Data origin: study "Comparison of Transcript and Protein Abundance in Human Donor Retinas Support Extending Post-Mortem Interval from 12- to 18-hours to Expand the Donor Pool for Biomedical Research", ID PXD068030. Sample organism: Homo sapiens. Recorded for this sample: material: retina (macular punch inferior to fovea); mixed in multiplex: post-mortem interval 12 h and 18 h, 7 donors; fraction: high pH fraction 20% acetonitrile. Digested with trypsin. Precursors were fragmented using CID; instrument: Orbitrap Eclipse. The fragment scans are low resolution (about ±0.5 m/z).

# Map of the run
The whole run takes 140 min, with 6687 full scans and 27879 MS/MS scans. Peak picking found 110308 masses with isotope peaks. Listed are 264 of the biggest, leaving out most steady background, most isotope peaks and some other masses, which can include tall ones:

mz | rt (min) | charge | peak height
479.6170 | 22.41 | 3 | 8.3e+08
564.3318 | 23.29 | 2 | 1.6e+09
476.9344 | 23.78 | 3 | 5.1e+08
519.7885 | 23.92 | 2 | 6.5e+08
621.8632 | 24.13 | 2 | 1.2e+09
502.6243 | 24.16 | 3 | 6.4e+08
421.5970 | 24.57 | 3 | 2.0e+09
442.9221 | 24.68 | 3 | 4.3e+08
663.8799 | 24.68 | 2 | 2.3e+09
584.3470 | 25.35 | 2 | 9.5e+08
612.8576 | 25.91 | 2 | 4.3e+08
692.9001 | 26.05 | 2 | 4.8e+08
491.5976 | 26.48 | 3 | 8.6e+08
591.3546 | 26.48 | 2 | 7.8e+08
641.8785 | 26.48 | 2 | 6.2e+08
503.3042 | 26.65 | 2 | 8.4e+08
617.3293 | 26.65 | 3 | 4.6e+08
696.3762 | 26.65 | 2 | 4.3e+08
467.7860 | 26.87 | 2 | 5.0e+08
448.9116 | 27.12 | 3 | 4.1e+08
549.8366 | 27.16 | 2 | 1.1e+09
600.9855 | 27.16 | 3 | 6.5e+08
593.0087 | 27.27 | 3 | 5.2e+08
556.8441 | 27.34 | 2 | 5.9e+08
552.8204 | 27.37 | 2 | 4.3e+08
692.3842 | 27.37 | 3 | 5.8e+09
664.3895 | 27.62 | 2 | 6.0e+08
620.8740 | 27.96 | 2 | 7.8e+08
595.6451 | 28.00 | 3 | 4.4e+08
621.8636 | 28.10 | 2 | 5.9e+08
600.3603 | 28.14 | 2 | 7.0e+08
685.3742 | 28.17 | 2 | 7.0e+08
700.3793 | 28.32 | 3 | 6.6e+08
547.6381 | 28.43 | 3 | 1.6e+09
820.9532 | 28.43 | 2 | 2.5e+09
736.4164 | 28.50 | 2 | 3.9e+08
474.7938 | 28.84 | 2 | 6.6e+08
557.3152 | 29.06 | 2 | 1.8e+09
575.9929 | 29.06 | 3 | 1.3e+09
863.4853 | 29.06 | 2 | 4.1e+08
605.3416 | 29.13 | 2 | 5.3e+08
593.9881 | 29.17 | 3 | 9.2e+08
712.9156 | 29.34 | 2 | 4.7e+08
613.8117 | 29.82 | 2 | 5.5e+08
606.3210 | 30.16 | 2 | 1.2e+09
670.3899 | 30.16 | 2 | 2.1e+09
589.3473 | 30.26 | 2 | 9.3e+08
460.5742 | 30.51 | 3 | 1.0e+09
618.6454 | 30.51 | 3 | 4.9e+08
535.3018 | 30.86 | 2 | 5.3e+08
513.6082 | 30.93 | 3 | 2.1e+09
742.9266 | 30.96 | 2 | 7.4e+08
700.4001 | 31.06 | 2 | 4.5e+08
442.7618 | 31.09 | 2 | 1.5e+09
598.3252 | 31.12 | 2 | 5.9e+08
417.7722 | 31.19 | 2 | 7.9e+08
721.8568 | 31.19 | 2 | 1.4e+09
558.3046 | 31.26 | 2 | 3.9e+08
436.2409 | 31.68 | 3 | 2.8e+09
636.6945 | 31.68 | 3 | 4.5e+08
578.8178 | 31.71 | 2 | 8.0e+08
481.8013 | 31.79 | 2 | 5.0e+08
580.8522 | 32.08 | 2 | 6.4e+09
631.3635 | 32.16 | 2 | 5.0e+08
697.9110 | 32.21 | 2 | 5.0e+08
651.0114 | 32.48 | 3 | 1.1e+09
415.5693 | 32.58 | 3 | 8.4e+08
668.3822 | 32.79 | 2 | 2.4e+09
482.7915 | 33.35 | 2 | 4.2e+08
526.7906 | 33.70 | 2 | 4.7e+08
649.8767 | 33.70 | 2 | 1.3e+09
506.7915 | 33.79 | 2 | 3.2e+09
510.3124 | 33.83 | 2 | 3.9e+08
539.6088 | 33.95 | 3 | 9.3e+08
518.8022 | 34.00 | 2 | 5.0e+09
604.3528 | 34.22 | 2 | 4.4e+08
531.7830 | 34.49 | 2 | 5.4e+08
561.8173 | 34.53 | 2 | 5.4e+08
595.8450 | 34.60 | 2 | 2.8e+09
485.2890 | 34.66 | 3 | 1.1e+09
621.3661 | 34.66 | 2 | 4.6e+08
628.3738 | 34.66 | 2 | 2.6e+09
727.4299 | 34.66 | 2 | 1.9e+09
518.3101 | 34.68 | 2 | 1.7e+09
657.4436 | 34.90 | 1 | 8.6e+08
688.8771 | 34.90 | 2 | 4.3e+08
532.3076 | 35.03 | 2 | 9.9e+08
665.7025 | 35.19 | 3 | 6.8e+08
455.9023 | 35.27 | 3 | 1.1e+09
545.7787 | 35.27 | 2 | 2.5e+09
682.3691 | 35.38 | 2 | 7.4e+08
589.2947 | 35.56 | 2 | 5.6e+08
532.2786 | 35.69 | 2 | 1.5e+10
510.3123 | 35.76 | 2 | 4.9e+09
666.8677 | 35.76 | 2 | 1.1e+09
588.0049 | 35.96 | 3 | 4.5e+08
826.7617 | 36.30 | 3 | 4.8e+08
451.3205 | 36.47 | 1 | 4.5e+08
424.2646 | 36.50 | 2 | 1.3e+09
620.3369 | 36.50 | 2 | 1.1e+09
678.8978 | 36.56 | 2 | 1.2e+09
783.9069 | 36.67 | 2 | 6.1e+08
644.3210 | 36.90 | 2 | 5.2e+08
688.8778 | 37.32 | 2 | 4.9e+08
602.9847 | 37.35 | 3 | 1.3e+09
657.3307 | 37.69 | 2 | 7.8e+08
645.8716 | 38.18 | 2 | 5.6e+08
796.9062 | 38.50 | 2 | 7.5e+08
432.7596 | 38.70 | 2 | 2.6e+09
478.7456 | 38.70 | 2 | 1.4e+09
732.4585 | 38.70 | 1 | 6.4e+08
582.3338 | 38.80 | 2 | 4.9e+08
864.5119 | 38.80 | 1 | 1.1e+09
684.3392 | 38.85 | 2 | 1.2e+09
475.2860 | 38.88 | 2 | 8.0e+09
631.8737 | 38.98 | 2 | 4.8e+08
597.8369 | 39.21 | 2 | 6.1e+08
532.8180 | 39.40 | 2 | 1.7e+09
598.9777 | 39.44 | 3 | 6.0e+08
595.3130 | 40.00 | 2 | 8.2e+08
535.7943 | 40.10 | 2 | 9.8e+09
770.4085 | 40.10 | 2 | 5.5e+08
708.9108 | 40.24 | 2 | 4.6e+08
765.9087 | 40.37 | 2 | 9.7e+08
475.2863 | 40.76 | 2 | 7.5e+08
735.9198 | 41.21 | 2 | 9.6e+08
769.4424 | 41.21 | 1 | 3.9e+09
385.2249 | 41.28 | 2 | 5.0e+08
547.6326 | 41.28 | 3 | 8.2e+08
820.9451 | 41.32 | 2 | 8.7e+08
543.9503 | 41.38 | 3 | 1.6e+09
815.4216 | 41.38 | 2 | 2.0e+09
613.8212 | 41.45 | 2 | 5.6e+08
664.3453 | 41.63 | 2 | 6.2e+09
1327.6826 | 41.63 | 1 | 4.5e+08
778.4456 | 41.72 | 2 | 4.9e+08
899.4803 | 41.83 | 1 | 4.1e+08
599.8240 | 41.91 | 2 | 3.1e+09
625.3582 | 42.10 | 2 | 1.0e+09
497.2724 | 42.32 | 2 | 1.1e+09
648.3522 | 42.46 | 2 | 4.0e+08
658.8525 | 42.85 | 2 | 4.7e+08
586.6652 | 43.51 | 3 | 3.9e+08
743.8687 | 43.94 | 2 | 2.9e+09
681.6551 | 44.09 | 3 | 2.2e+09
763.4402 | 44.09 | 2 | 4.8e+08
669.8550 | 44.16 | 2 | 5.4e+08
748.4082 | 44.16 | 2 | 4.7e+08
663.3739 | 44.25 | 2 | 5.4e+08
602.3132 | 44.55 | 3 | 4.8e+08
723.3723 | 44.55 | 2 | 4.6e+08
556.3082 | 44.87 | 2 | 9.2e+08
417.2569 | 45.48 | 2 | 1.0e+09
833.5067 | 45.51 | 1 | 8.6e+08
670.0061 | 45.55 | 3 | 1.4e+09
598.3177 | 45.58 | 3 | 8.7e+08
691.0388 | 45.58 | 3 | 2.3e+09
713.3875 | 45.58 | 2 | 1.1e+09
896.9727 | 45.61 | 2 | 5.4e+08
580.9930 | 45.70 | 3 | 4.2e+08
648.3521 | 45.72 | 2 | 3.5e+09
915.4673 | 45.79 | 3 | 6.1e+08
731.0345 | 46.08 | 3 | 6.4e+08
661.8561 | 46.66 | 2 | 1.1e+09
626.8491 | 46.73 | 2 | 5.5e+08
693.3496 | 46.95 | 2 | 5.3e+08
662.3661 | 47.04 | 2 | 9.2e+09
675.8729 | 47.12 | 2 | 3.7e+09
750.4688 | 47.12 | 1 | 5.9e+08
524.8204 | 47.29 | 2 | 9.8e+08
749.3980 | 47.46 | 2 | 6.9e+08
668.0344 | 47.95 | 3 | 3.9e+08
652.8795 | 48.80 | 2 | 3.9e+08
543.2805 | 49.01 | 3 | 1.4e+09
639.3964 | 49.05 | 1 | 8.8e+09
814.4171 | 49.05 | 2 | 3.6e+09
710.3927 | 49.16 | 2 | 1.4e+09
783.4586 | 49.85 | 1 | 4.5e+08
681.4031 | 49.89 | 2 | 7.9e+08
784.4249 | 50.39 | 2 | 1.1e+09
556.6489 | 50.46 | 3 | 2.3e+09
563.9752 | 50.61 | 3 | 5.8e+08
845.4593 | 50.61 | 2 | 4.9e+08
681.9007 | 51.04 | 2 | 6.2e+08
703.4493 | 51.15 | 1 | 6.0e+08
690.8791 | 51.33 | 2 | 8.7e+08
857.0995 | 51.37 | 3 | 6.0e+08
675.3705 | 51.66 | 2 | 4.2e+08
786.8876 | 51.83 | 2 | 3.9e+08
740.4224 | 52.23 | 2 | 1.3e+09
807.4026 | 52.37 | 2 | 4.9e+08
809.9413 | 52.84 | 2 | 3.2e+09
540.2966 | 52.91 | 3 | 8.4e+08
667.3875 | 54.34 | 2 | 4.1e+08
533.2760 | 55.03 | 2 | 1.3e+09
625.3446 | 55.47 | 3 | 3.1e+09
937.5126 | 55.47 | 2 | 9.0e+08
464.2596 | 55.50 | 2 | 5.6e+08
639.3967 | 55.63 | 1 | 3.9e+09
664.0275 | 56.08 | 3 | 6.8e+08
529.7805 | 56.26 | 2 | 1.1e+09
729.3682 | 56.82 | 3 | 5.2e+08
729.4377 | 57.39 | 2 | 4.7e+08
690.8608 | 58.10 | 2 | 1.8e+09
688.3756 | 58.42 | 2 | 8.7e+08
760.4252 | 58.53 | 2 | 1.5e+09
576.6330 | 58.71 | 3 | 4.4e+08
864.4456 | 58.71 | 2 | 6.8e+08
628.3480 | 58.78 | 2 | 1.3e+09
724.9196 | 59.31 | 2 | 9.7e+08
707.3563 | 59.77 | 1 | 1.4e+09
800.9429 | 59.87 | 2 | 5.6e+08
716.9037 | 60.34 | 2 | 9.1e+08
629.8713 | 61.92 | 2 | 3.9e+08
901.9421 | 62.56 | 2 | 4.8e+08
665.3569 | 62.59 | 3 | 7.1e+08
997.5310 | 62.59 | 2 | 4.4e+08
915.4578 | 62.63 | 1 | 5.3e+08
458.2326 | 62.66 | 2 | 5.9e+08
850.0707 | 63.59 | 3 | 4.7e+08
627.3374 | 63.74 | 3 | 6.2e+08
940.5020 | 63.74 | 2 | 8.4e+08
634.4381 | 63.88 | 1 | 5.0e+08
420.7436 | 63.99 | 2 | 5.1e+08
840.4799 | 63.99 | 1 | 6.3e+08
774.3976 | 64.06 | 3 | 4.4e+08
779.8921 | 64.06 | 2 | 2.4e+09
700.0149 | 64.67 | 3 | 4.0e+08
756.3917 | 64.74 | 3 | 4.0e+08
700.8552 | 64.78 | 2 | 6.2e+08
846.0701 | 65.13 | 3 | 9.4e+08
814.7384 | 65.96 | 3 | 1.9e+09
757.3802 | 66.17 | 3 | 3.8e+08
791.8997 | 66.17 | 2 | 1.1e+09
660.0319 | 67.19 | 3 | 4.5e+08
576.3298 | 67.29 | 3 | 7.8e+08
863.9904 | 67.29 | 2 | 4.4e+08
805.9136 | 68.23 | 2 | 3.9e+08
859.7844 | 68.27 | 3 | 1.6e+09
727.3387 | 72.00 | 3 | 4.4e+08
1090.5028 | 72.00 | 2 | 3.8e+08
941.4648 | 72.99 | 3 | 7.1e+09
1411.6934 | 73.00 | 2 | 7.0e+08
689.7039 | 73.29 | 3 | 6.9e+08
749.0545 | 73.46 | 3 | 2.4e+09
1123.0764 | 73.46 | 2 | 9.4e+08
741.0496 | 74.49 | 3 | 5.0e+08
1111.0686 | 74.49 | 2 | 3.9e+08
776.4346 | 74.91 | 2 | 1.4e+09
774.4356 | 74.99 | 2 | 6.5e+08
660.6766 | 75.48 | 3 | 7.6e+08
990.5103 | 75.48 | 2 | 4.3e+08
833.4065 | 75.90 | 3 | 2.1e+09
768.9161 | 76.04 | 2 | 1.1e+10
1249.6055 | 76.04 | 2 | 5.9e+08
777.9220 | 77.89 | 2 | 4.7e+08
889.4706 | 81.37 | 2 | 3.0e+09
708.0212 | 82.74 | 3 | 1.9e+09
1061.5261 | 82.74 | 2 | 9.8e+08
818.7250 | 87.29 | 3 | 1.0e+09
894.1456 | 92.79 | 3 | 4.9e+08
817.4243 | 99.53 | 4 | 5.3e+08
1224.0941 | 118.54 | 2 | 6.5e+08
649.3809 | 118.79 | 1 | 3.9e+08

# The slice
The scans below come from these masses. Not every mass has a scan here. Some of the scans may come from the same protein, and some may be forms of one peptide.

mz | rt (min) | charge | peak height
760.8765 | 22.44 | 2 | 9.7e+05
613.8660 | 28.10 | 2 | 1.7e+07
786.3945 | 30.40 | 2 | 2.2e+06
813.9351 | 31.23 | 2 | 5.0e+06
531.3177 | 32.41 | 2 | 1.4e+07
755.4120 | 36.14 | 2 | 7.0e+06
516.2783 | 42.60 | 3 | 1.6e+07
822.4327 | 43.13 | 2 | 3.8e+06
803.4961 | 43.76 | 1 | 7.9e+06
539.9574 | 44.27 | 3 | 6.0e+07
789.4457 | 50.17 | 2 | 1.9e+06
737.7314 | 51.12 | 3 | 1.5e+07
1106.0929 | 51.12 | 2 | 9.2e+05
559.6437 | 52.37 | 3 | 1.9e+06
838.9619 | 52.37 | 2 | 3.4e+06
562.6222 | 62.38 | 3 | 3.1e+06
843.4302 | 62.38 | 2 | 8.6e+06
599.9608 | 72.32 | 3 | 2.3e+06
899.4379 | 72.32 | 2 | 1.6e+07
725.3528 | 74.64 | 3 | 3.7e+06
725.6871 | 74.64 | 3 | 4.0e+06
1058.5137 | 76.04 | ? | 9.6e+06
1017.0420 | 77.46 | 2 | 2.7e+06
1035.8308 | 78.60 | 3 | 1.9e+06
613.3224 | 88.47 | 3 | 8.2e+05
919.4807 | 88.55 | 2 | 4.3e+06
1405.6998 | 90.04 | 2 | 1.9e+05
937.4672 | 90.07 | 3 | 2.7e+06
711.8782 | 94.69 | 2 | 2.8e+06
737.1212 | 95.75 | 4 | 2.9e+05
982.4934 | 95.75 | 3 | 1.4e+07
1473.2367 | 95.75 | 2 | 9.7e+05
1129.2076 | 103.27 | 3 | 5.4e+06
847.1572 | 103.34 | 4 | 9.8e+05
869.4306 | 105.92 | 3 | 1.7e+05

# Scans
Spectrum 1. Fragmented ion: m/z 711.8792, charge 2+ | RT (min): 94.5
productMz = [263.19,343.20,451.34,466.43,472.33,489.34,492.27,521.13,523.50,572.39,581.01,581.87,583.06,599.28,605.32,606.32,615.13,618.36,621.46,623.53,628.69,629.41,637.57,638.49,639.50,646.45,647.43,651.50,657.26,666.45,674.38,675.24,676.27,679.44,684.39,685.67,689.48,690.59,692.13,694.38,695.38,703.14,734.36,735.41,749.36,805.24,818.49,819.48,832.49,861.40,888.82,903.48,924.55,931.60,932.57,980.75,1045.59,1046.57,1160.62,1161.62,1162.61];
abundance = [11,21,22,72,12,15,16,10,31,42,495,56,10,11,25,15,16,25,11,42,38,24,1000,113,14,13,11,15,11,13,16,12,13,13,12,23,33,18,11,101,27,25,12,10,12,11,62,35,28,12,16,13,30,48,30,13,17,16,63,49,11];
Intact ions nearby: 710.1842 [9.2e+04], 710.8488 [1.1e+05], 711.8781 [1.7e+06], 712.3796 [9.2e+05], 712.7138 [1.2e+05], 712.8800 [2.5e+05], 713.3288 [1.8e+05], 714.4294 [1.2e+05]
Assigned peaks:
ion	m/z
y(5)	605.32
b(3)	618.36
b(4)	689.48
b(5)	818.49
b(6)	931.60
b(8)	1160.62
b(4) isotope	690.59
b(5) isotope	819.48
b(6) isotope	932.57
b(8) isotope	1161.62
Match: (tmtpro)-ALEAELNDLM 90%

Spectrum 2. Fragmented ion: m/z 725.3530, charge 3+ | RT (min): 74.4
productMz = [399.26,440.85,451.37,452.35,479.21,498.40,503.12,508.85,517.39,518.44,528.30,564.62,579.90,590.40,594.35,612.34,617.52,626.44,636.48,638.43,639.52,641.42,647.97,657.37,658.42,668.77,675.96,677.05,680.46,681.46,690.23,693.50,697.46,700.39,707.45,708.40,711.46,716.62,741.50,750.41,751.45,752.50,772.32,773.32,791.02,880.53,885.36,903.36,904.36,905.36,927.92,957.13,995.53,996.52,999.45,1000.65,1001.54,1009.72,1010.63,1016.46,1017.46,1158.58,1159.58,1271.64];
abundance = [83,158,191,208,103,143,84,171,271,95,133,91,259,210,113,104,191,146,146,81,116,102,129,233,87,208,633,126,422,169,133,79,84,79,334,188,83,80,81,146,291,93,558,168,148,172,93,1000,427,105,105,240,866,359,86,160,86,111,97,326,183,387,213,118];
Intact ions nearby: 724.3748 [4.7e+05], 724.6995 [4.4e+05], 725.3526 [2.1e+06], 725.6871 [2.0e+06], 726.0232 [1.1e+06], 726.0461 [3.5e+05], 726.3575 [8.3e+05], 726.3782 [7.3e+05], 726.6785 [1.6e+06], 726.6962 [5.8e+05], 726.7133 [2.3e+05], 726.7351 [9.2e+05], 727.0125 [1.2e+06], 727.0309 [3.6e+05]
Assigned peaks:
ion	m/z
y(3)	399.26
y(4)	528.30
y(5)	657.37
y(6)	772.32
y(7)	903.36
y(7)++	452.35
y(8)	1016.46
y(8)++	508.85
y(9)++	590.40
y(10)++	647.97
b(2)	517.39
b(3)	680.46
b(4)	751.45
b(5)	880.53
b(6)	995.53
b(7)	1158.58
b(7)++	579.90
b(8)	1271.64
b(8)++	636.48
b(13)++	957.13
b(14)++	1000.65
y(8)-NH3	999.45
b(10)-H2O++	750.41
b(2) isotope	518.44
y(5) isotope	658.42
b(3) isotope	681.46
b(4) isotope	752.50
y(6) isotope	773.32
y(7) isotope	904.36
b(6) isotope	996.52
y(8) isotope	1017.46
b(7) isotope	1159.58
Match: (tmtpro)-LVYAEDYIMDEEHSR 99%

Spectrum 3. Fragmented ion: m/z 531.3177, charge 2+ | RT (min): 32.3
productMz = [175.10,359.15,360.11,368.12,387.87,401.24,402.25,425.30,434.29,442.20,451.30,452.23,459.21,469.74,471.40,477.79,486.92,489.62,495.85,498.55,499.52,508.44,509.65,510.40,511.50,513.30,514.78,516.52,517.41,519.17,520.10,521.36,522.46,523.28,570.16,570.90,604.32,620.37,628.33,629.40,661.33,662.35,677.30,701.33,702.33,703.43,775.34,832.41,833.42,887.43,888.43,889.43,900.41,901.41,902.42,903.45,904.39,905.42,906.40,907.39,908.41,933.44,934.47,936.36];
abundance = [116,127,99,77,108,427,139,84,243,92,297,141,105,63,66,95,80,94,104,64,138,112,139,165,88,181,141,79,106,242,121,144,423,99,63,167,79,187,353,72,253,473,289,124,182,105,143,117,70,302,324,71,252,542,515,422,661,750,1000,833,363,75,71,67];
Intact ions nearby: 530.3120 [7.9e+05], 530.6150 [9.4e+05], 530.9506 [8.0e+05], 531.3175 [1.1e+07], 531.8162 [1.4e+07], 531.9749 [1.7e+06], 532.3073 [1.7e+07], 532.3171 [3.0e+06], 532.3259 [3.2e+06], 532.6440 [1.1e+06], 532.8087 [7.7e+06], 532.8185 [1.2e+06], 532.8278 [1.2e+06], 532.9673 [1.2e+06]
Assigned peaks:
ion	m/z
y(1)	175.10
y(4)	442.20
y(6)	628.33
b(1)	434.29
b(2)	521.36
b(3)	620.37
b(4)	677.30
b(6)	887.43
y(3)-NH3	368.12
prec-H2O++	522.46
y(6) isotope	629.40
Match: (tmtpro)-ESVGPLR 90%

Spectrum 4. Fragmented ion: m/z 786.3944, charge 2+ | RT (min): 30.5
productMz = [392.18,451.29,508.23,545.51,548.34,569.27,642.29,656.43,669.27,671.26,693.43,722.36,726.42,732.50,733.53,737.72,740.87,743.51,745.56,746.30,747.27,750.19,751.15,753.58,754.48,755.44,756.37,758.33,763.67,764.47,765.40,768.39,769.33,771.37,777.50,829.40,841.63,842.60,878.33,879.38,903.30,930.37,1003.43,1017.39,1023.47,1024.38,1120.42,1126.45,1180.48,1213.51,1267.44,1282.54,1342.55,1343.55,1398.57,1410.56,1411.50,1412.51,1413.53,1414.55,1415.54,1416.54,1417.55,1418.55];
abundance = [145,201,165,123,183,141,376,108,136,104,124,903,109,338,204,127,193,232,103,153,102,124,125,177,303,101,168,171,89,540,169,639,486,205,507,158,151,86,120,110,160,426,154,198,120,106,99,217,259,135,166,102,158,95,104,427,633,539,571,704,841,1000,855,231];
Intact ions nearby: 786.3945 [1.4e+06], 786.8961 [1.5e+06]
Assigned peaks:
ion	m/z
y(6)	642.29
y(8)	903.30
y(9)	1017.39
y(10)	1180.48
b(1)	392.18
b(3)	669.27
b(4)	829.40
b(5)	930.37
b(7)	1126.45
b(8)	1213.51
b(9)-H2O	1282.54
prec-H2O++	777.50
Match: (tmtpro)-SYNC(cam)TPVSSPR 90%

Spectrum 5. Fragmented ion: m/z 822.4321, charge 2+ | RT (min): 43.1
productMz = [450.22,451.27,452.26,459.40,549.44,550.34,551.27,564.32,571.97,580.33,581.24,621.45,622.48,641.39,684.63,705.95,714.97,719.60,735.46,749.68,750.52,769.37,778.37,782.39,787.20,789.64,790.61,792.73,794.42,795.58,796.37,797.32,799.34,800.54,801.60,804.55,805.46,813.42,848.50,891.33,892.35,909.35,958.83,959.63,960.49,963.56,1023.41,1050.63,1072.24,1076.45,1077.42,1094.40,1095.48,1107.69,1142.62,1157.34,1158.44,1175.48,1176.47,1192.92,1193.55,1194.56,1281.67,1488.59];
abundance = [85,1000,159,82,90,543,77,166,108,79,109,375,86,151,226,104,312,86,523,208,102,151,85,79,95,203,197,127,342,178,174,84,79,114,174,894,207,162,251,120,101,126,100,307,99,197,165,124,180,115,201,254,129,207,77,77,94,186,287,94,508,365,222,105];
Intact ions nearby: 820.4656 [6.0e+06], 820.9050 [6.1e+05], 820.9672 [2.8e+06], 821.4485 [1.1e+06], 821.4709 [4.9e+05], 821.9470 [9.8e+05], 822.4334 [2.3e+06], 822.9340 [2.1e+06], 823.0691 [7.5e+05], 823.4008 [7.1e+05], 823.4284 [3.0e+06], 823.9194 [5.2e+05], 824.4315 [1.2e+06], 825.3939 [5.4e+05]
Assigned peaks:
ion	m/z
y(1)	451.27
y(2)	550.34
y(3)	621.45
y(4)	735.46
y(5)	848.50
y(6)	963.56
y(7)	1050.63
y(8)	1107.69
y(10)	1281.67
y(10)++	641.39
y(11)++	714.97
b(4)	450.22
b(9)	909.35
b(10)	1023.41
b(11)	1094.40
b(12)	1193.55
b(8)-H2O	778.37
b(9)-H2O	891.33
b(11)-H2O	1076.45
b(11)-NH3	1077.42
b(12)-H2O	1175.48
b(12)-NH3	1176.47
prec-H2O++	813.42
y(1) isotope	452.26
y(2) isotope	551.27
y(3) isotope	622.48
b(11) isotope	1095.48
Match: NTFSSGSDLNAVK(tmtpro) 99%

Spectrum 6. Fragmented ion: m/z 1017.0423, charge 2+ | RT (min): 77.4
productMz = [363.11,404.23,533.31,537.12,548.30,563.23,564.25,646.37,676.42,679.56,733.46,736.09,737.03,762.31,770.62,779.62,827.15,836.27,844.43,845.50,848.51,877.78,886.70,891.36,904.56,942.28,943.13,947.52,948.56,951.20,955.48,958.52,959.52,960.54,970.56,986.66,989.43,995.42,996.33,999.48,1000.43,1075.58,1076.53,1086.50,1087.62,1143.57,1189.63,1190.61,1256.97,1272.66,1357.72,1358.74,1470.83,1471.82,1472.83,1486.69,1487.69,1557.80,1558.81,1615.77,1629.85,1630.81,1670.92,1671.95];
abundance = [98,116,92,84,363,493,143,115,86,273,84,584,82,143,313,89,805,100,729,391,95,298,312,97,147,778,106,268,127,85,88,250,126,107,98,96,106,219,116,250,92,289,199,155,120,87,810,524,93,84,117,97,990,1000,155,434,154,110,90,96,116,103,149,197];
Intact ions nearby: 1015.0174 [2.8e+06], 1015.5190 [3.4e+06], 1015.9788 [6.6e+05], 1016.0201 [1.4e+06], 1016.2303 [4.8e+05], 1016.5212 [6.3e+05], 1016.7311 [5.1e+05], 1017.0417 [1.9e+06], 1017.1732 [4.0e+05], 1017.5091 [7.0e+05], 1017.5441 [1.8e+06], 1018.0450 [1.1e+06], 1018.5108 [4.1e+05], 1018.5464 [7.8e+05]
Assigned peaks:
ion	m/z
y(3)	363.11
y(5)	563.23
y(6)	676.42
y(8)	844.43
y(9)	958.52
y(10)	1086.50
y(15)	1629.85
b(1)	404.23
b(2)	533.31
b(3)	646.37
b(4)	733.46
b(5)	848.51
b(6)	947.52
b(7)	1075.58
b(8)	1189.63
b(10)	1357.72
b(11)	1470.83
b(12)	1557.80
b(13)	1670.92
y(5) isotope	564.25
y(8) isotope	845.50
b(6) isotope	948.56
y(9) isotope	959.52
b(7) isotope	1076.53
y(10) isotope	1087.62
b(8) isotope	1190.61
b(10) isotope	1358.74
b(11) isotope	1471.82
b(12) isotope	1558.81
y(15) isotope	1630.81
Match: (tmtpro)-VELSDVQNPAISITEN 99%

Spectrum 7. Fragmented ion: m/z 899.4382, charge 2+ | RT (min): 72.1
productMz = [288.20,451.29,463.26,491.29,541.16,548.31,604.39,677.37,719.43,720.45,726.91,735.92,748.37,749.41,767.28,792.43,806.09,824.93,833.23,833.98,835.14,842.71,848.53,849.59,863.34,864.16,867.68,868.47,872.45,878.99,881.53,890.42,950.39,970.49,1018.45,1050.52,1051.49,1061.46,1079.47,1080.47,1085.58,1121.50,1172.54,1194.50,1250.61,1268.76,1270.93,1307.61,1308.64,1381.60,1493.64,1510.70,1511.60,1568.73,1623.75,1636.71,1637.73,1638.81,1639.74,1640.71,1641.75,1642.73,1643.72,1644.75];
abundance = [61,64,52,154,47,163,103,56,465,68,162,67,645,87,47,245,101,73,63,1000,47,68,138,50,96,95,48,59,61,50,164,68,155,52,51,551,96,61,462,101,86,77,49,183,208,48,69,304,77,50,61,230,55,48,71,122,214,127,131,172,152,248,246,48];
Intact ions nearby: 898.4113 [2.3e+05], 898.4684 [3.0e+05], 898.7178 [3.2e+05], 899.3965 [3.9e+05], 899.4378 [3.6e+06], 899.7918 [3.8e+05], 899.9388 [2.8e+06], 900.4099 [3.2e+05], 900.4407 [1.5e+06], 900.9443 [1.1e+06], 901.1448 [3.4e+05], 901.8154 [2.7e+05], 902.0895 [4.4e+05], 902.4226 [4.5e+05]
Assigned peaks:
ion	m/z
y(2)	288.20
y(4)	548.31
y(5)	677.37
y(6)	748.37
y(7)	863.34
y(8)	950.39
y(9)	1079.47
y(10)	1194.50
y(11)	1307.61
b(1)	491.29
b(2)	604.39
b(3)	719.43
b(4)	848.53
b(6)	1050.52
b(7)	1121.50
b(8)	1250.61
b(9)	1381.60
b(10)	1510.70
b(11)	1623.75
y(9)-H2O	1061.46
b(10)-NH3	1493.64
a(1)	463.26
prec-H2O++	890.42
b(3) isotope	720.45
y(6) isotope	749.41
b(4) isotope	849.59
b(6) isotope	1051.49
y(9) isotope	1080.47
y(11) isotope	1308.64
b(10) isotope	1511.60
Match: (tmtpro)-WLDESDAEMELR 99%

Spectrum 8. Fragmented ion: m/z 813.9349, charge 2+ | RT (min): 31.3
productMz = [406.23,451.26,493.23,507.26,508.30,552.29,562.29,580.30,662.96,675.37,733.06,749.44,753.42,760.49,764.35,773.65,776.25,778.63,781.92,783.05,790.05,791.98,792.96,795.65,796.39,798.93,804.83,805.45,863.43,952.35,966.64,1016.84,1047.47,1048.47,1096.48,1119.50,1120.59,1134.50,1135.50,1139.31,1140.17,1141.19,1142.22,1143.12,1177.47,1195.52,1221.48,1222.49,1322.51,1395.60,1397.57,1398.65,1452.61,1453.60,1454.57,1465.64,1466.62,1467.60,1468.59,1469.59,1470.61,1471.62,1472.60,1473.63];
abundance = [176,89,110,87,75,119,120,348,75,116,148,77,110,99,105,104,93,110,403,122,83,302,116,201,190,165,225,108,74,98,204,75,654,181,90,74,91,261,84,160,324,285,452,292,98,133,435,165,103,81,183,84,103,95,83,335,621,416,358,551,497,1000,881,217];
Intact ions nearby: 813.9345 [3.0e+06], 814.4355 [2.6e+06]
Assigned peaks:
ion	m/z
y(7)	675.37
y(8)	776.25
y(9)	863.43
y(11)	1047.47
y(12)	1134.50
y(13)	1221.48
b(1)	406.23
b(2)	493.23
b(3)	580.30
b(5)	764.35
b(7)	952.35
b(9)	1096.48
b(10)	1195.52
b(12)	1395.60
b(13)	1452.61
b(3)-H2O	562.29
b(10)-H2O	1177.47
a(3)	552.29
prec-H2O++	804.83
y(11) isotope	1048.47
y(12) isotope	1135.50
y(13) isotope	1222.49
b(13) isotope	1453.60
Match: (tmtpro)-TSSPSSTGSVSLGR 99%

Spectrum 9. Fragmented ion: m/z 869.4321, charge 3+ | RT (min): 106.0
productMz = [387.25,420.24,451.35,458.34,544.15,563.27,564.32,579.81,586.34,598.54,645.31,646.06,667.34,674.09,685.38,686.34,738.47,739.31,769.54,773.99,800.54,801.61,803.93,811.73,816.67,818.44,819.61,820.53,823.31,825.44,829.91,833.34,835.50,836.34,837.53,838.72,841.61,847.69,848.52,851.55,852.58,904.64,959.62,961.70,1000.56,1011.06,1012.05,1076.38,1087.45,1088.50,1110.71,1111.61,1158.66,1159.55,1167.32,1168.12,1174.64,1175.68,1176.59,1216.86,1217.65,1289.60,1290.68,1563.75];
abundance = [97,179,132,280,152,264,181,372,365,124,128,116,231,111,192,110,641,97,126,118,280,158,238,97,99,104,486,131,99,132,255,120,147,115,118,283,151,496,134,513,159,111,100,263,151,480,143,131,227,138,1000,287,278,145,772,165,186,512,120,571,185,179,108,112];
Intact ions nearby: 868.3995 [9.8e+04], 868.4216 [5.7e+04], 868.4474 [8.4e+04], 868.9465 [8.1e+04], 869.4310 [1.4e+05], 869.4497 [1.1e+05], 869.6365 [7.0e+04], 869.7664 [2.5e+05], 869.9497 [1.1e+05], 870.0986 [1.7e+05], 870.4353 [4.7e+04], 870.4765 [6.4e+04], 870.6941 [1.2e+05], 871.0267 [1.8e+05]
Assigned peaks:
ion	m/z
y(3)	387.25
y(4)	458.34
y(5)	586.34
y(6)	685.38
y(7)	800.54
y(9)	1000.56
b(1)	420.24
b(8)	1087.45
b(9)	1158.66
b(9)++	579.81
b(10)	1289.60
b(11)++	674.09
b(12)++	738.47
b(13)++	803.93
b(16)++	961.70
b(17)++	1011.06
b(19)++	1110.71
b(20)++	1167.32
b(21)++	1216.86
y(6)-H2O	667.34
y(6) isotope	686.34
y(7) isotope	801.61
b(8) isotope	1088.50
b(9) isotope	1159.55
b(10) isotope	1290.68
Match: (tmtpro)-DPGGLDEVAMGEMEADVQALVR 90%

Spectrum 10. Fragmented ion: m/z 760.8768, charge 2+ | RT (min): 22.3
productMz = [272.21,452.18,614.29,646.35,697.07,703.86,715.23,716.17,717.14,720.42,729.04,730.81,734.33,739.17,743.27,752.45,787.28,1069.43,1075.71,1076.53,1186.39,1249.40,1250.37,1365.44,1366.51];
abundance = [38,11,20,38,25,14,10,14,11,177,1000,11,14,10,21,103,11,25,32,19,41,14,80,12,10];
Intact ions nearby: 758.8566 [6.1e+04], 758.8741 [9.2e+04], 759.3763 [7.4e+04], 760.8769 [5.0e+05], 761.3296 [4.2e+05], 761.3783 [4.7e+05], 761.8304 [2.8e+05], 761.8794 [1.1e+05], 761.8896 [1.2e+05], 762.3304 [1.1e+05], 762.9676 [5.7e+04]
Assigned peaks:
ion	m/z
y(12)	1069.43
b(1)	452.18
b(5)	734.33
Match: (tmtpro)-M(ox)GPGAASGGERPN 80%

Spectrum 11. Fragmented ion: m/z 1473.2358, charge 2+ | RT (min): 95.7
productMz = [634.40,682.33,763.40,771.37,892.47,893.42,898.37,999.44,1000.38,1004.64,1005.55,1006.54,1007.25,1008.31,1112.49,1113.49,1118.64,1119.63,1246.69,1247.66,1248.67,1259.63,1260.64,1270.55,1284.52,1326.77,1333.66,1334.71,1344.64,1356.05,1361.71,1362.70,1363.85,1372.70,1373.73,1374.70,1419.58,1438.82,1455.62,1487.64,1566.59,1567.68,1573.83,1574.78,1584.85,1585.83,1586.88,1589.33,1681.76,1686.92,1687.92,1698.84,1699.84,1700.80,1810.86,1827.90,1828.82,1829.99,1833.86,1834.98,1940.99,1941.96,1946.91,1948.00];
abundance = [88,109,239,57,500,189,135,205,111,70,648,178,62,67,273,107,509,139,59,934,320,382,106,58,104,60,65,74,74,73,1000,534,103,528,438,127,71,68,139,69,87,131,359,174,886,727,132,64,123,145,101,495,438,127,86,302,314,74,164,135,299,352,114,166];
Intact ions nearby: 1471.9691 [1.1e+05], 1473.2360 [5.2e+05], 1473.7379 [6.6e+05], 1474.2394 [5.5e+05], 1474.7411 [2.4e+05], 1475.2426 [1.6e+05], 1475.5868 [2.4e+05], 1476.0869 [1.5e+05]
Assigned peaks:
ion	m/z
y(6)	682.33
y(8)	898.37
y(9)	999.44
y(10)	1112.49
y(11)	1259.63
y(12)	1372.70
y(13)	1487.64
y(14)	1584.85
y(15)	1698.84
y(16)	1827.90
y(17)	1940.99
b(3)	634.40
b(4)	763.40
b(5)	892.47
b(6)	1005.55
b(7)	1118.64
b(8)	1247.66
b(9)	1361.71
b(11)	1573.83
b(12)	1686.92
b(13)	1833.86
b(14)	1946.91
y(14)-NH3	1567.68
y(15)-NH3	1681.76
y(16)-NH3	1810.86
b(9)-NH3	1344.64
a(9)	1333.66
b(5) isotope	893.42
y(9) isotope	1000.38
b(6) isotope	1006.54
y(10) isotope	1113.49
b(7) isotope	1119.63
b(8) isotope	1248.67
y(11) isotope	1260.64
b(9) isotope	1362.70
y(12) isotope	1373.73
b(11) isotope	1574.78
y(14) isotope	1585.83
b(12) isotope	1687.92
y(15) isotope	1699.84
y(16) isotope	1828.82
b(13) isotope	1834.98
y(17) isotope	1941.96
b(14) isotope	1948.00
Match: (tmtpro)-LSEEEILENPDLFLTSEATDYGR 99%

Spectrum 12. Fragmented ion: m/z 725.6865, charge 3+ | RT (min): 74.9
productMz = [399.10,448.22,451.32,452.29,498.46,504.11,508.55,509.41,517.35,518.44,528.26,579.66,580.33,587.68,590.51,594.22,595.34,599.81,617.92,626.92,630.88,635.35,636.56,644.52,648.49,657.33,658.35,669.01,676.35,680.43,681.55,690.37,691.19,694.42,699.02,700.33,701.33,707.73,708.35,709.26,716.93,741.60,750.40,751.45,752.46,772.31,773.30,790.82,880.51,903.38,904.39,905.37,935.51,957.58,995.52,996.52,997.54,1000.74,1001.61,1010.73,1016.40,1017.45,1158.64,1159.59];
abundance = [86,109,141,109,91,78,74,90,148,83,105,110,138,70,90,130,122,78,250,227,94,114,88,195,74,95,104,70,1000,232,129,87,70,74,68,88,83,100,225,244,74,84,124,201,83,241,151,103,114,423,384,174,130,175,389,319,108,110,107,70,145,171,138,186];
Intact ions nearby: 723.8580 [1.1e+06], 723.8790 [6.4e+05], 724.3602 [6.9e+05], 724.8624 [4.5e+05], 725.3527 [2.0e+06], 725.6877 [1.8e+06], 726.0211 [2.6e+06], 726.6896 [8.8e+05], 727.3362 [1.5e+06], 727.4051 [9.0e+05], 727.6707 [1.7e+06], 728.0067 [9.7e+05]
Assigned peaks:
ion	m/z
y(3)	399.10
y(4)	528.26
y(5)	657.33
y(6)	772.31
y(7)	903.38
y(8)	1016.40
y(8)++	508.55
y(9)++	590.51
b(2)	517.35
b(3)	680.43
b(4)	751.45
b(5)	880.51
b(6)	995.52
b(7)	1158.64
b(14)++	1000.74
b(10)-H2O++	750.40
b(3) isotope	681.55
b(4) isotope	752.46
y(6) isotope	773.30
Match: (tmtpro)-LVYAEDYIMDEEHSR selected as M+1 99%

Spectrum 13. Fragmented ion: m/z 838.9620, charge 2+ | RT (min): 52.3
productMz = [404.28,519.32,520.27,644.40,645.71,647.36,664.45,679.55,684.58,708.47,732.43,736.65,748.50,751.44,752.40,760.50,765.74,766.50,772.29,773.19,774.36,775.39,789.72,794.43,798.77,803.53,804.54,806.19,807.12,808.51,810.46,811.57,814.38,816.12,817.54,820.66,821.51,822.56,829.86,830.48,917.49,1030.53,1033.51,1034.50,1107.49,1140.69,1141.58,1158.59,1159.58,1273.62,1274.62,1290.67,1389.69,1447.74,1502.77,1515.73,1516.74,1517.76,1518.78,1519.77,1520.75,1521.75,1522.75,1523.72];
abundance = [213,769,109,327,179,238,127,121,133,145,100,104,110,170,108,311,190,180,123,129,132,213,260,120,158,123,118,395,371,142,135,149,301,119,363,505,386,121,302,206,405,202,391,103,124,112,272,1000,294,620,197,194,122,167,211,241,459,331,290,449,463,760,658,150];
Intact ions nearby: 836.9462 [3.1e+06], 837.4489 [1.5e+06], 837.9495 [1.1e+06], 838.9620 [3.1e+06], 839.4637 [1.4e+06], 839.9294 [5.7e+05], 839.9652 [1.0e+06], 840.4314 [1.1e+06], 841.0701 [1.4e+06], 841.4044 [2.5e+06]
Assigned peaks:
ion	m/z
y(5)	644.40
y(8)	917.49
y(9)	1030.53
y(10)	1158.59
y(11)	1273.62
b(1)	404.28
b(2)	519.32
b(3)	647.36
b(4)	760.50
b(7)	1033.51
b(9)	1290.67
b(10)	1389.69
b(11)	1502.77
y(10)-NH3	1141.58
a(4)	732.43
y(7) or b(5)-NH3	830.48
prec-H2O++	829.86
b(2) isotope	520.27
b(7) isotope	1034.50
y(10) isotope	1159.58
y(11) isotope	1274.62
Match: (tmtpro)-VDQLSGEQEVLR 99%

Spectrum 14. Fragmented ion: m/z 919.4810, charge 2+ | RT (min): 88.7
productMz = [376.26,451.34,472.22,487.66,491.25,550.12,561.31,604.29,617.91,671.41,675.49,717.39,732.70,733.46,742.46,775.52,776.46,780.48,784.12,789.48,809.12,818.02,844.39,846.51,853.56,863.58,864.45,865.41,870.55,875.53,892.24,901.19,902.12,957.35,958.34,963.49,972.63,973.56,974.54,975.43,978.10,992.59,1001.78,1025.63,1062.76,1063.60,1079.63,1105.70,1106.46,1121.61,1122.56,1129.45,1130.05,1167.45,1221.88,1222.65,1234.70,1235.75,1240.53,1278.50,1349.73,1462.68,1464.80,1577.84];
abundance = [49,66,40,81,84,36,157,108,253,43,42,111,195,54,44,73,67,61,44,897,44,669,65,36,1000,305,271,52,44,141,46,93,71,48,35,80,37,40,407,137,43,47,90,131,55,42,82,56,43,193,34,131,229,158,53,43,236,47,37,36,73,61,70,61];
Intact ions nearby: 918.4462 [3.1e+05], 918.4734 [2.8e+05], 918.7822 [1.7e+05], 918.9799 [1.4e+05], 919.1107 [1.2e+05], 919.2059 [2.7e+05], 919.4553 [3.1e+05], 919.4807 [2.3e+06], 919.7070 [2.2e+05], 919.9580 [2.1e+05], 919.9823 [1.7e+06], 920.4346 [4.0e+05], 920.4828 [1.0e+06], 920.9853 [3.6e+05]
Assigned peaks:
ion	m/z
y(6)	604.29
y(7)	717.39
y(8)	864.45
y(9)	963.49
y(12)	1278.50
y(14)	1462.68
b(1)	376.26
b(5)	776.46
b(6)	875.53
b(7)	974.54
b(8)	1121.61
b(9)	1234.70
b(10)	1349.73
b(11)	1464.80
b(12)	1577.84
y(5)-NH3	472.22
y(8)-H2O	846.51
y(8) isotope	865.41
b(7) isotope	975.43
b(8) isotope	1122.56
b(9) isotope	1235.75
Match: (tmtpro)-ASPSEVVFLDDIGAN 99%

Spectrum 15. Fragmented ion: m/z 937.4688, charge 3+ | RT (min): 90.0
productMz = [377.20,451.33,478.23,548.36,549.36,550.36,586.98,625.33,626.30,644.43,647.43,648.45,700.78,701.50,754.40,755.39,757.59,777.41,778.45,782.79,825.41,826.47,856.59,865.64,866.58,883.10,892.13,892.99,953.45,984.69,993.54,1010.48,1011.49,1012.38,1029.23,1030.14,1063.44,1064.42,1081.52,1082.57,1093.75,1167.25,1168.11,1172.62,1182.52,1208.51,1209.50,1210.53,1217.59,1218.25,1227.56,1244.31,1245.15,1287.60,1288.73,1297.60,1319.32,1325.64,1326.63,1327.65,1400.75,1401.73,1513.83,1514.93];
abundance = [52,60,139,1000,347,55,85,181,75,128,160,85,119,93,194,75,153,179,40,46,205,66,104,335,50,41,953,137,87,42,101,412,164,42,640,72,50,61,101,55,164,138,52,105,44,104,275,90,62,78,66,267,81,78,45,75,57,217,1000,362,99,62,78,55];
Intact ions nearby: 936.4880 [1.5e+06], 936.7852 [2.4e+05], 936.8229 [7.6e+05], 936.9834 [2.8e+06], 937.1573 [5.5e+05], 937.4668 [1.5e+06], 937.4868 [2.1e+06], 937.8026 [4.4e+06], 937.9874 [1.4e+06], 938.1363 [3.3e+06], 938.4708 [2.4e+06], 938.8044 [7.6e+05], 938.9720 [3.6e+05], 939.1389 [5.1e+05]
Assigned peaks:
ion	m/z
y(3)	377.20
y(4)	478.23
y(5)	625.33
y(6)	754.40
y(7)	825.41
y(8)	953.45
y(9)	1010.48
y(10)	1081.52
y(11)	1182.52
y(12)	1297.60
b(4)	777.41
b(8)	1172.62
b(8)++	586.98
b(9)	1287.60
b(9)++	644.43
b(10)	1400.75
b(11)	1513.83
b(11)++	757.59
b(13)++	865.64
b(17)++	1029.23
b(18)++	1093.75
b(19)++	1167.25
b(20)++	1217.59
y(10)-H2O	1063.44
y(10)-NH3	1064.42
b(14)-H2O++	892.13
b(16)-H2O++	984.69
b(21)-H2O++	1244.31
b(13)-H2O++ or b(5)-H2O	856.59
b(16)++ or y(9)-NH3	993.54
y(5) isotope	626.30
y(6) isotope	755.39
b(4) isotope	778.45
y(7) isotope	826.47
y(9) isotope	1011.49
y(10) isotope	1082.57
b(9) isotope	1288.73
b(10) isotope	1401.73
b(11) isotope	1514.93
Match: (tmtpro)-IDDEPANLDILDTAGQAEFTAMR 99%

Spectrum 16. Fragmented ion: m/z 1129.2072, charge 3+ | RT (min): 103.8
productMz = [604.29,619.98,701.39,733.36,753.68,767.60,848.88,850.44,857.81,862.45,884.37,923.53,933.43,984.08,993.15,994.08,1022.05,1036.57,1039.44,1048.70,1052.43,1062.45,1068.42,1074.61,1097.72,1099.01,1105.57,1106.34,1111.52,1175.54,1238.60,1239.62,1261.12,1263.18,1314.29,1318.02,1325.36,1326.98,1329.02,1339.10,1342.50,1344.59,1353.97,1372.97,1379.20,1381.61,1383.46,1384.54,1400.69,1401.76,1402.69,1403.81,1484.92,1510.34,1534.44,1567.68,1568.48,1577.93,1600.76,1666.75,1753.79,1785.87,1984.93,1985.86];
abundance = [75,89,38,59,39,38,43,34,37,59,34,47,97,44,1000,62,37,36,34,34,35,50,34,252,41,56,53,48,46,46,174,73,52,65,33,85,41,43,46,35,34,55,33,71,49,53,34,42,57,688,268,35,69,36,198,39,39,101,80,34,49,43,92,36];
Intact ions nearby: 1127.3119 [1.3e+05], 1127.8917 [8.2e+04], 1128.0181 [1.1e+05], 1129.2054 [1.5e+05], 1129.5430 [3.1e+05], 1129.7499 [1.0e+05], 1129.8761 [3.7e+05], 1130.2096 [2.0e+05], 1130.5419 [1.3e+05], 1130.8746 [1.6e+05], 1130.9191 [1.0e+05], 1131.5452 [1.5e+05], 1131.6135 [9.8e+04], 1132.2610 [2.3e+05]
Assigned peaks:
ion	m/z
y(5)	604.29
y(6)	733.36
y(7)	862.45
y(8)	933.43
y(9)	1062.45
y(10)	1175.54
y(15)	1600.76
y(19)	1984.93
y(19)++	993.15
y(20)++	1074.61
b(8)	1238.60
b(8)++	619.98
b(9)	1401.76
b(13)	1785.87
b(24)++	1484.92
b(25)++	1534.44
b(26)++	1577.93
b(22)-H2O++	1318.02
b(8) isotope	1239.62
b(9) isotope	1402.69
y(19) isotope	1985.86
Match: (tmtpro)-SDLFQDDLYPDTAGPEAALEAEEWVSGR 90%

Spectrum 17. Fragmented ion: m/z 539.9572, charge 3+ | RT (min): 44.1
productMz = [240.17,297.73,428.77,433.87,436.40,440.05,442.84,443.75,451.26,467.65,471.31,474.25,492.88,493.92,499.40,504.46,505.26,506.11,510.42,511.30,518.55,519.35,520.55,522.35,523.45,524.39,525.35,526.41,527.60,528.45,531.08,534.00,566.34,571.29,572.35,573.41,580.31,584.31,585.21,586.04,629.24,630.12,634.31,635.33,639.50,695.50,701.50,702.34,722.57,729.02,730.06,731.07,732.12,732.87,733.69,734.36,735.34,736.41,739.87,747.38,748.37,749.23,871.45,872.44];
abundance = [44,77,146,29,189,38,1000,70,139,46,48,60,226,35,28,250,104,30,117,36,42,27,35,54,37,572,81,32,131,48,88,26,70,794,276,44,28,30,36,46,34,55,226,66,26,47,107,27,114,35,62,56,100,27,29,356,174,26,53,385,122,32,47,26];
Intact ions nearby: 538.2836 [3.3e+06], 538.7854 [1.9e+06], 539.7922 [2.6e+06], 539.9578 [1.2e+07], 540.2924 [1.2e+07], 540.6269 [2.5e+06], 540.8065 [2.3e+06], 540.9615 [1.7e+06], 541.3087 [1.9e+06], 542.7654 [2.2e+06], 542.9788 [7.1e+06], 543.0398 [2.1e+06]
Assigned peaks:
ion	m/z
y(4)	474.25
y(5)	571.29
y(6)	734.36
y(7)	871.45
y(7)++	436.40
y(8)++	492.88
b(3)	634.31
b(4)	747.38
b(5)++	442.84
b(6)++	524.39
b(10)++	722.57
y(5) isotope	572.35
b(3) isotope	635.33
y(6) isotope	735.34
b(4) isotope	748.37
y(7) isotope	872.44
Match: (tmtpro)-AEELHYPLGER 99%

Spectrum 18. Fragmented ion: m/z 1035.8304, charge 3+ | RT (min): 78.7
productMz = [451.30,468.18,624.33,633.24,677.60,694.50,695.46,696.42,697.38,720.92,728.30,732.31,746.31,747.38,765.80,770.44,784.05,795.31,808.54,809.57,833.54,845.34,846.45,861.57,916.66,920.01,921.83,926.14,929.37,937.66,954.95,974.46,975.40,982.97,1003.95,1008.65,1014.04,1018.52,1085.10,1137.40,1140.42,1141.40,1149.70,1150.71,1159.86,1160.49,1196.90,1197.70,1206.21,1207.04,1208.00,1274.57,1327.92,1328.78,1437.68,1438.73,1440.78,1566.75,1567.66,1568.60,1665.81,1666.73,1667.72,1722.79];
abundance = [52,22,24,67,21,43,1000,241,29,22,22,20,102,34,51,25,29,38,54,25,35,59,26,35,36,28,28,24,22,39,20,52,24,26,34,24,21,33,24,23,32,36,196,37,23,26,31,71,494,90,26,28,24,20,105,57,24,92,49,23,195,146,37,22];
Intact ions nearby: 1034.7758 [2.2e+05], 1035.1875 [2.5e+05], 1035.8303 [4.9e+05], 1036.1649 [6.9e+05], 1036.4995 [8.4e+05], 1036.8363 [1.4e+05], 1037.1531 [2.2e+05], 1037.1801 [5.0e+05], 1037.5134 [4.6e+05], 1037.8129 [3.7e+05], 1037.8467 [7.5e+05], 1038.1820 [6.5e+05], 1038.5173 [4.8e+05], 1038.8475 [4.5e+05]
Assigned peaks:
ion	m/z
y(1)	451.30
y(3)	695.46
y(4)	808.54
y(5)	937.66
y(10)	1440.78
y(10)++	720.92
b(1)	468.18
b(3)	624.33
b(7)	1160.49
b(8)	1274.57
b(9)	1437.68
b(10)	1566.75
b(10)++	784.05
b(11)	1665.81
b(11)++	833.54
b(12)	1722.79
b(16)++	1085.10
b(17)++	1149.70
b(18)++	1206.21
y(3) isotope	696.42
y(4) isotope	809.57
b(9) isotope	1438.73
b(10) isotope	1567.66
b(11) isotope	1666.73
Match: (tmtpro)-YGVYEDENYEVGSDDEEIPFK(tmtpro) 99%

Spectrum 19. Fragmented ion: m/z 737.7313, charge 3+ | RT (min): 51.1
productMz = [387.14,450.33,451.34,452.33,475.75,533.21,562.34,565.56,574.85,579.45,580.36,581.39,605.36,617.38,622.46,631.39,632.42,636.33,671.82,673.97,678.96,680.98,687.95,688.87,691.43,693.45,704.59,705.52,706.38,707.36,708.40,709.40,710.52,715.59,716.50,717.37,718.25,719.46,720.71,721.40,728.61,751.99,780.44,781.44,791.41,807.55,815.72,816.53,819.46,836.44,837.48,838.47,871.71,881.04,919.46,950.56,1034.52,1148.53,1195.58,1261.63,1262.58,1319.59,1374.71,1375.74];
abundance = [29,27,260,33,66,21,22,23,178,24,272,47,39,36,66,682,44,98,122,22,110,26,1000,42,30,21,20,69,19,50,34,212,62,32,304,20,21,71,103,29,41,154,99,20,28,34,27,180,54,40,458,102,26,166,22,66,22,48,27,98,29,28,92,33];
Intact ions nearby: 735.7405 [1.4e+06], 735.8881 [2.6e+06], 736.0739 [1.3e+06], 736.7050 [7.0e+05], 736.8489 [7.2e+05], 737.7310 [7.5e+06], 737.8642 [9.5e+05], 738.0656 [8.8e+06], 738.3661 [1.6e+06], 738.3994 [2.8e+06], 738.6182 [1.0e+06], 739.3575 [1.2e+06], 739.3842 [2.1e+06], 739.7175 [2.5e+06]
Assigned peaks:
ion	m/z
y(1)	451.34
y(2)	580.36
y(3)	709.40
y(4)	780.44
y(5)	837.48
y(6)	950.56
y(6)++	475.75
b(4)	605.36
b(6)	791.41
b(7)	919.46
b(8)	1034.52
b(10)	1148.53
b(10)++	574.85
b(11)	1261.63
b(11)++	631.39
b(12)	1374.71
b(12)++	687.95
b(13)++	716.50
b(14)++	751.99
b(15)++	816.53
b(16)++	881.04
y(2)-H2O	562.34
y(3)-H2O	691.43
y(5)-H2O	819.46
b(12)-H2O++	678.96
b(13)-H2O++	707.36
y(1) isotope	452.33
y(2) isotope	581.39
y(3) isotope	710.52
y(4) isotope	781.44
y(5) isotope	838.47
b(11) isotope	1262.58
b(12) isotope	1375.74
Match: (tmtpro)-GSGVGEQDGGLIGAEEK(tmtpro) 99%

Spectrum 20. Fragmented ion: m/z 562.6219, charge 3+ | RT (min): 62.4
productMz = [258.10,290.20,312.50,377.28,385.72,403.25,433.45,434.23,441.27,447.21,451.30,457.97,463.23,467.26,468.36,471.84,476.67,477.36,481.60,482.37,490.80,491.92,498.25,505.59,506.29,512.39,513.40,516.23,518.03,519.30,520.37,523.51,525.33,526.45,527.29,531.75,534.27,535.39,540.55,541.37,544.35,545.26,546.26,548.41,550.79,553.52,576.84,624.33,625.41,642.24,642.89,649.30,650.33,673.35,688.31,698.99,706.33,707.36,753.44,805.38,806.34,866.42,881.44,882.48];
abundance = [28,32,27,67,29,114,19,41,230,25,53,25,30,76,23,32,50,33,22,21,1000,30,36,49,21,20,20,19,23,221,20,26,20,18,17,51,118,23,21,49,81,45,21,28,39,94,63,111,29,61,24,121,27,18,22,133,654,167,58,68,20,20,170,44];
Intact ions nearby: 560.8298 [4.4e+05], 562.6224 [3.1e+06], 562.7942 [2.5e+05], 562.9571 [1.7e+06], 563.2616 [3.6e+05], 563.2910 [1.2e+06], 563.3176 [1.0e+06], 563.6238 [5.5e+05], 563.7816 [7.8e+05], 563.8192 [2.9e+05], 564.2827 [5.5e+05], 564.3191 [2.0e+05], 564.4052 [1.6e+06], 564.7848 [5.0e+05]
Assigned peaks:
ion	m/z
y(2)	290.20
y(3)	403.25
y(4)	534.27
y(5)	649.30
y(6)	706.33
y(7)	805.38
y(8)++	467.26
y(9)++	531.75
b(2)	525.33
b(3)	624.33
b(4)	753.44
b(5)	881.44
b(5)++	441.27
b(6)++	490.80
b(7)++	519.30
b(8)++	576.84
b(10)++	698.99
y(4) isotope	535.39
b(3) isotope	625.41
y(5) isotope	650.33
y(6) isotope	707.36
y(7) isotope	806.34
b(5) isotope	882.48
Match: (tmtpro)-YGVEQVGDMIDR 99%

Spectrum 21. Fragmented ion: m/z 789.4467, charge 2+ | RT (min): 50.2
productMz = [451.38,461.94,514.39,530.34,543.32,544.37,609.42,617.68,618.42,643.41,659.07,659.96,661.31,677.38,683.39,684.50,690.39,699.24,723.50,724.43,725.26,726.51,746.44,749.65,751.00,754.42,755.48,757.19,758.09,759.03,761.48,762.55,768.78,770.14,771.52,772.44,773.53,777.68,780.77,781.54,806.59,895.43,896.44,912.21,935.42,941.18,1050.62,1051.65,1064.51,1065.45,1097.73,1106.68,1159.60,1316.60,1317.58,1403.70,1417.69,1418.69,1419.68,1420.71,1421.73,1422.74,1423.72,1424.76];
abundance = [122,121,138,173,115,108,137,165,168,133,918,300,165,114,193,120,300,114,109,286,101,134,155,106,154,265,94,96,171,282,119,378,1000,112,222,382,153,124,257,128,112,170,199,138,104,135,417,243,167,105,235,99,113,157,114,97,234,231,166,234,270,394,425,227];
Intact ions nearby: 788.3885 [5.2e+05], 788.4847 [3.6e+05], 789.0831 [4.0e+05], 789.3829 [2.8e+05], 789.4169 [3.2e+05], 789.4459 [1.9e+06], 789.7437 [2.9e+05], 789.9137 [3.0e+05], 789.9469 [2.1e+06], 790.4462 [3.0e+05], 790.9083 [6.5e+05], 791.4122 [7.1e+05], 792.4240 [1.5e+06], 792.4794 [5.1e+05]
Assigned peaks:
ion	m/z
y(4)	514.39
y(5)	643.41
y(6)	772.44
b(5)	806.59
b(6)	935.42
b(7)	1064.51
b(10)	1403.70
y(6)-H2O	754.42
b(4)-NH3	661.31
y(10) or b(8)-H2O	1159.60
prec-H2O++	780.77
y(6)-H2O isotope	755.48
y(6) isotope	773.53
b(7) isotope	1065.45
Match: (tmtpro)-NSATQEELLLR 90%

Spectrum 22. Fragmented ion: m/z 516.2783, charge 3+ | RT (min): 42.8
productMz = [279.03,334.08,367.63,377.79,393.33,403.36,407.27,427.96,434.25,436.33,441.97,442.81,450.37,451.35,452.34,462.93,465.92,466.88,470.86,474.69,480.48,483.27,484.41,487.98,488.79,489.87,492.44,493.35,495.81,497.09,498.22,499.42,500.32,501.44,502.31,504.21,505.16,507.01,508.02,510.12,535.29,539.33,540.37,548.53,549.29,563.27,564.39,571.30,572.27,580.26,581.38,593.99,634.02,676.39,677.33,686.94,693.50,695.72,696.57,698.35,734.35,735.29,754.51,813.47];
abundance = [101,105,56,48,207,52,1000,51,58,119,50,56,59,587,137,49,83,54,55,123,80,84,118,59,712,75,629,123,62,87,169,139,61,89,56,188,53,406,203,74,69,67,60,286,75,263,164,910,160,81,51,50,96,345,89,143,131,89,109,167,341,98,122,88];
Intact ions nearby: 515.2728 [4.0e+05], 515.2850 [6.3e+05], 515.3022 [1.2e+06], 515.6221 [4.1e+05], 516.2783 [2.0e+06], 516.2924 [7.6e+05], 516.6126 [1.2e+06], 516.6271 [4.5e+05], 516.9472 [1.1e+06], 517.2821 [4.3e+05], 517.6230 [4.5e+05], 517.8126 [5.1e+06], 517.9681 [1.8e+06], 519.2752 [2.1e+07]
Relative to scan 17, the neutral mass is about 71.04 Da lighter. The peaks in common include scan 17's y(5), y(6) and y(7)++. Shifted by that mass, divided by the ion's charge: that scan's b(3) to 563.27 (b(2) here), b(4) to 676.39 (b(3) here), b(5)++ to 407.27 (b(4)++ here), b(6)++ to 488.79 (b(5)++ here), b(10)++ to 686.94 (b(9)++ here).
Assigned peaks:
ion	m/z
y(5)	571.30
y(6)	734.35
y(6)++	367.63
y(7)++	436.33
b(1)	434.25
b(2)	563.27
b(3)	676.39
b(4)	813.47
b(4)++	407.27
b(5)++	488.79
b(7)++	593.99
b(9)++	686.94
a(2)	535.29
y(5) isotope	572.27
b(3) isotope	677.33
y(6) isotope	735.29
Match: (tmtpro)-EELHYPLGER 99%

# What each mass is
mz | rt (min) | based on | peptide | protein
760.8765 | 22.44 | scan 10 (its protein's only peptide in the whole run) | (tmtpro)-M(ox)GPGAASGGERPN (uncertain) | RAB1B (or a close relative), if the peptide is right (rests on one peptide)
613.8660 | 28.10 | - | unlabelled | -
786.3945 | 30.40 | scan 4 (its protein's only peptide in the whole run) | (tmtpro)-SYNC(cam)TPVSSPR | RPTOR (rests on one peptide)
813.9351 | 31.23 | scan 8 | (tmtpro)-TSSPSSTGSVSLGR | ABLIM2
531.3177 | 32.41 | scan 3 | (tmtpro)-ESVGPLR | APLP2
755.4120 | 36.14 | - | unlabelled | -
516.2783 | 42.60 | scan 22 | (tmtpro)-EELHYPLGER | RCN2
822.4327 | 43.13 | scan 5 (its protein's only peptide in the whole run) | NTFSSGSDLNAVK(tmtpro) | ECHDC1 (rests on one peptide)
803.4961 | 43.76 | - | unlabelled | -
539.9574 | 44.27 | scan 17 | (tmtpro)-AEELHYPLGER | RCN2
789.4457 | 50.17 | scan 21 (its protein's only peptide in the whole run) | (tmtpro)-NSATQEELLLR | GFOD2 (rests on one peptide)
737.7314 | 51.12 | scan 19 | (tmtpro)-GSGVGEQDGGLIGAEEK(tmtpro) | APLP2
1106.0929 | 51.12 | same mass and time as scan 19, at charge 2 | (tmtpro)-GSGVGEQDGGLIGAEEK(tmtpro) | APLP2
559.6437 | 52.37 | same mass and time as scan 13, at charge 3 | (tmtpro)-VDQLSGEQEVLR | MAPK8IP3
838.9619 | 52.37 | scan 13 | (tmtpro)-VDQLSGEQEVLR | MAPK8IP3
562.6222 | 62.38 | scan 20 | (tmtpro)-YGVEQVGDMIDR | EXOC7
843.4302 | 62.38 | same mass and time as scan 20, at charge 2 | (tmtpro)-YGVEQVGDMIDR | EXOC7
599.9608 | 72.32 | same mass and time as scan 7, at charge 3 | (tmtpro)-WLDESDAEMELR | HACD3
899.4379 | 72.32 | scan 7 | (tmtpro)-WLDESDAEMELR | HACD3
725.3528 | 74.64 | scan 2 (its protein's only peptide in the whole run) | (tmtpro)-LVYAEDYIMDEEHSR | ESRRB (rests on one peptide)
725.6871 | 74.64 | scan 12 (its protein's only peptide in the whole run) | (tmtpro)-LVYAEDYIMDEEHSR selected as M+1 | ESRRB (rests on one peptide)
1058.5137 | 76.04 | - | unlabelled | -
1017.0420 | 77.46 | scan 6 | (tmtpro)-VELSDVQNPAISITEN | HACD3
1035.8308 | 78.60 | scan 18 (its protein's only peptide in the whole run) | (tmtpro)-YGVYEDENYEVGSDDEEIPFK(tmtpro) | RNF113A (rests on one peptide)
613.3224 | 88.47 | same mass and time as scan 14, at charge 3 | (tmtpro)-ASPSEVVFLDDIGAN | EPHX2
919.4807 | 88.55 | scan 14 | (tmtpro)-ASPSEVVFLDDIGAN | EPHX2
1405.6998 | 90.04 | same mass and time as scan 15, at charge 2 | (tmtpro)-IDDEPANLDILDTAGQAEFTAMR | RIT1
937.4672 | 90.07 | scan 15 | (tmtpro)-IDDEPANLDILDTAGQAEFTAMR | RIT1
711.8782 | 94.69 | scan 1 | (tmtpro)-ALEAELNDLM | CTDP1
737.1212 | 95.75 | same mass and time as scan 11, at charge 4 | (tmtpro)-LSEEEILENPDLFLTSEATDYGR | RCN2
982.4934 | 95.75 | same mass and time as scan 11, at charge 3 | (tmtpro)-LSEEEILENPDLFLTSEATDYGR | RCN2
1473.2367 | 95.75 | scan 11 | (tmtpro)-LSEEEILENPDLFLTSEATDYGR | RCN2
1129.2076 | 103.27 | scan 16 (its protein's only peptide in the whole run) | (tmtpro)-SDLFQDDLYPDTAGPEAALEAEEWVSGR | CORO1B (rests on one peptide)
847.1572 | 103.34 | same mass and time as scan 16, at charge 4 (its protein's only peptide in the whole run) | (tmtpro)-SDLFQDDLYPDTAGPEAALEAEEWVSGR | CORO1B (rests on one peptide)
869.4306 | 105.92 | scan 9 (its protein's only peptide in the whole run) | (tmtpro)-DPGGLDEVAMGEMEADVQALVR | CUL9 (rests on one peptide)

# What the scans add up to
- Scans 3 and 19: 2 peptides of Amyloid beta precursor like protein 2 (APLP2, Q06481). These scans cover residues 625-641 and 679-685 of its 763 residues.
- Scans 6 and 7: 2 peptides of Very-long-chain (3R)-3-hydroxyacyl-CoA dehydratase 3 (HACD3, Q9P035). These scans cover residues 23-38 and 110-121 of its 362 residues.
- Scans 11, 17 and 22: 3 peptides of Reticulocalbin-2 (RCN2, Q14257). These scans cover residues 25-35 and 283-305 of its 317 residues.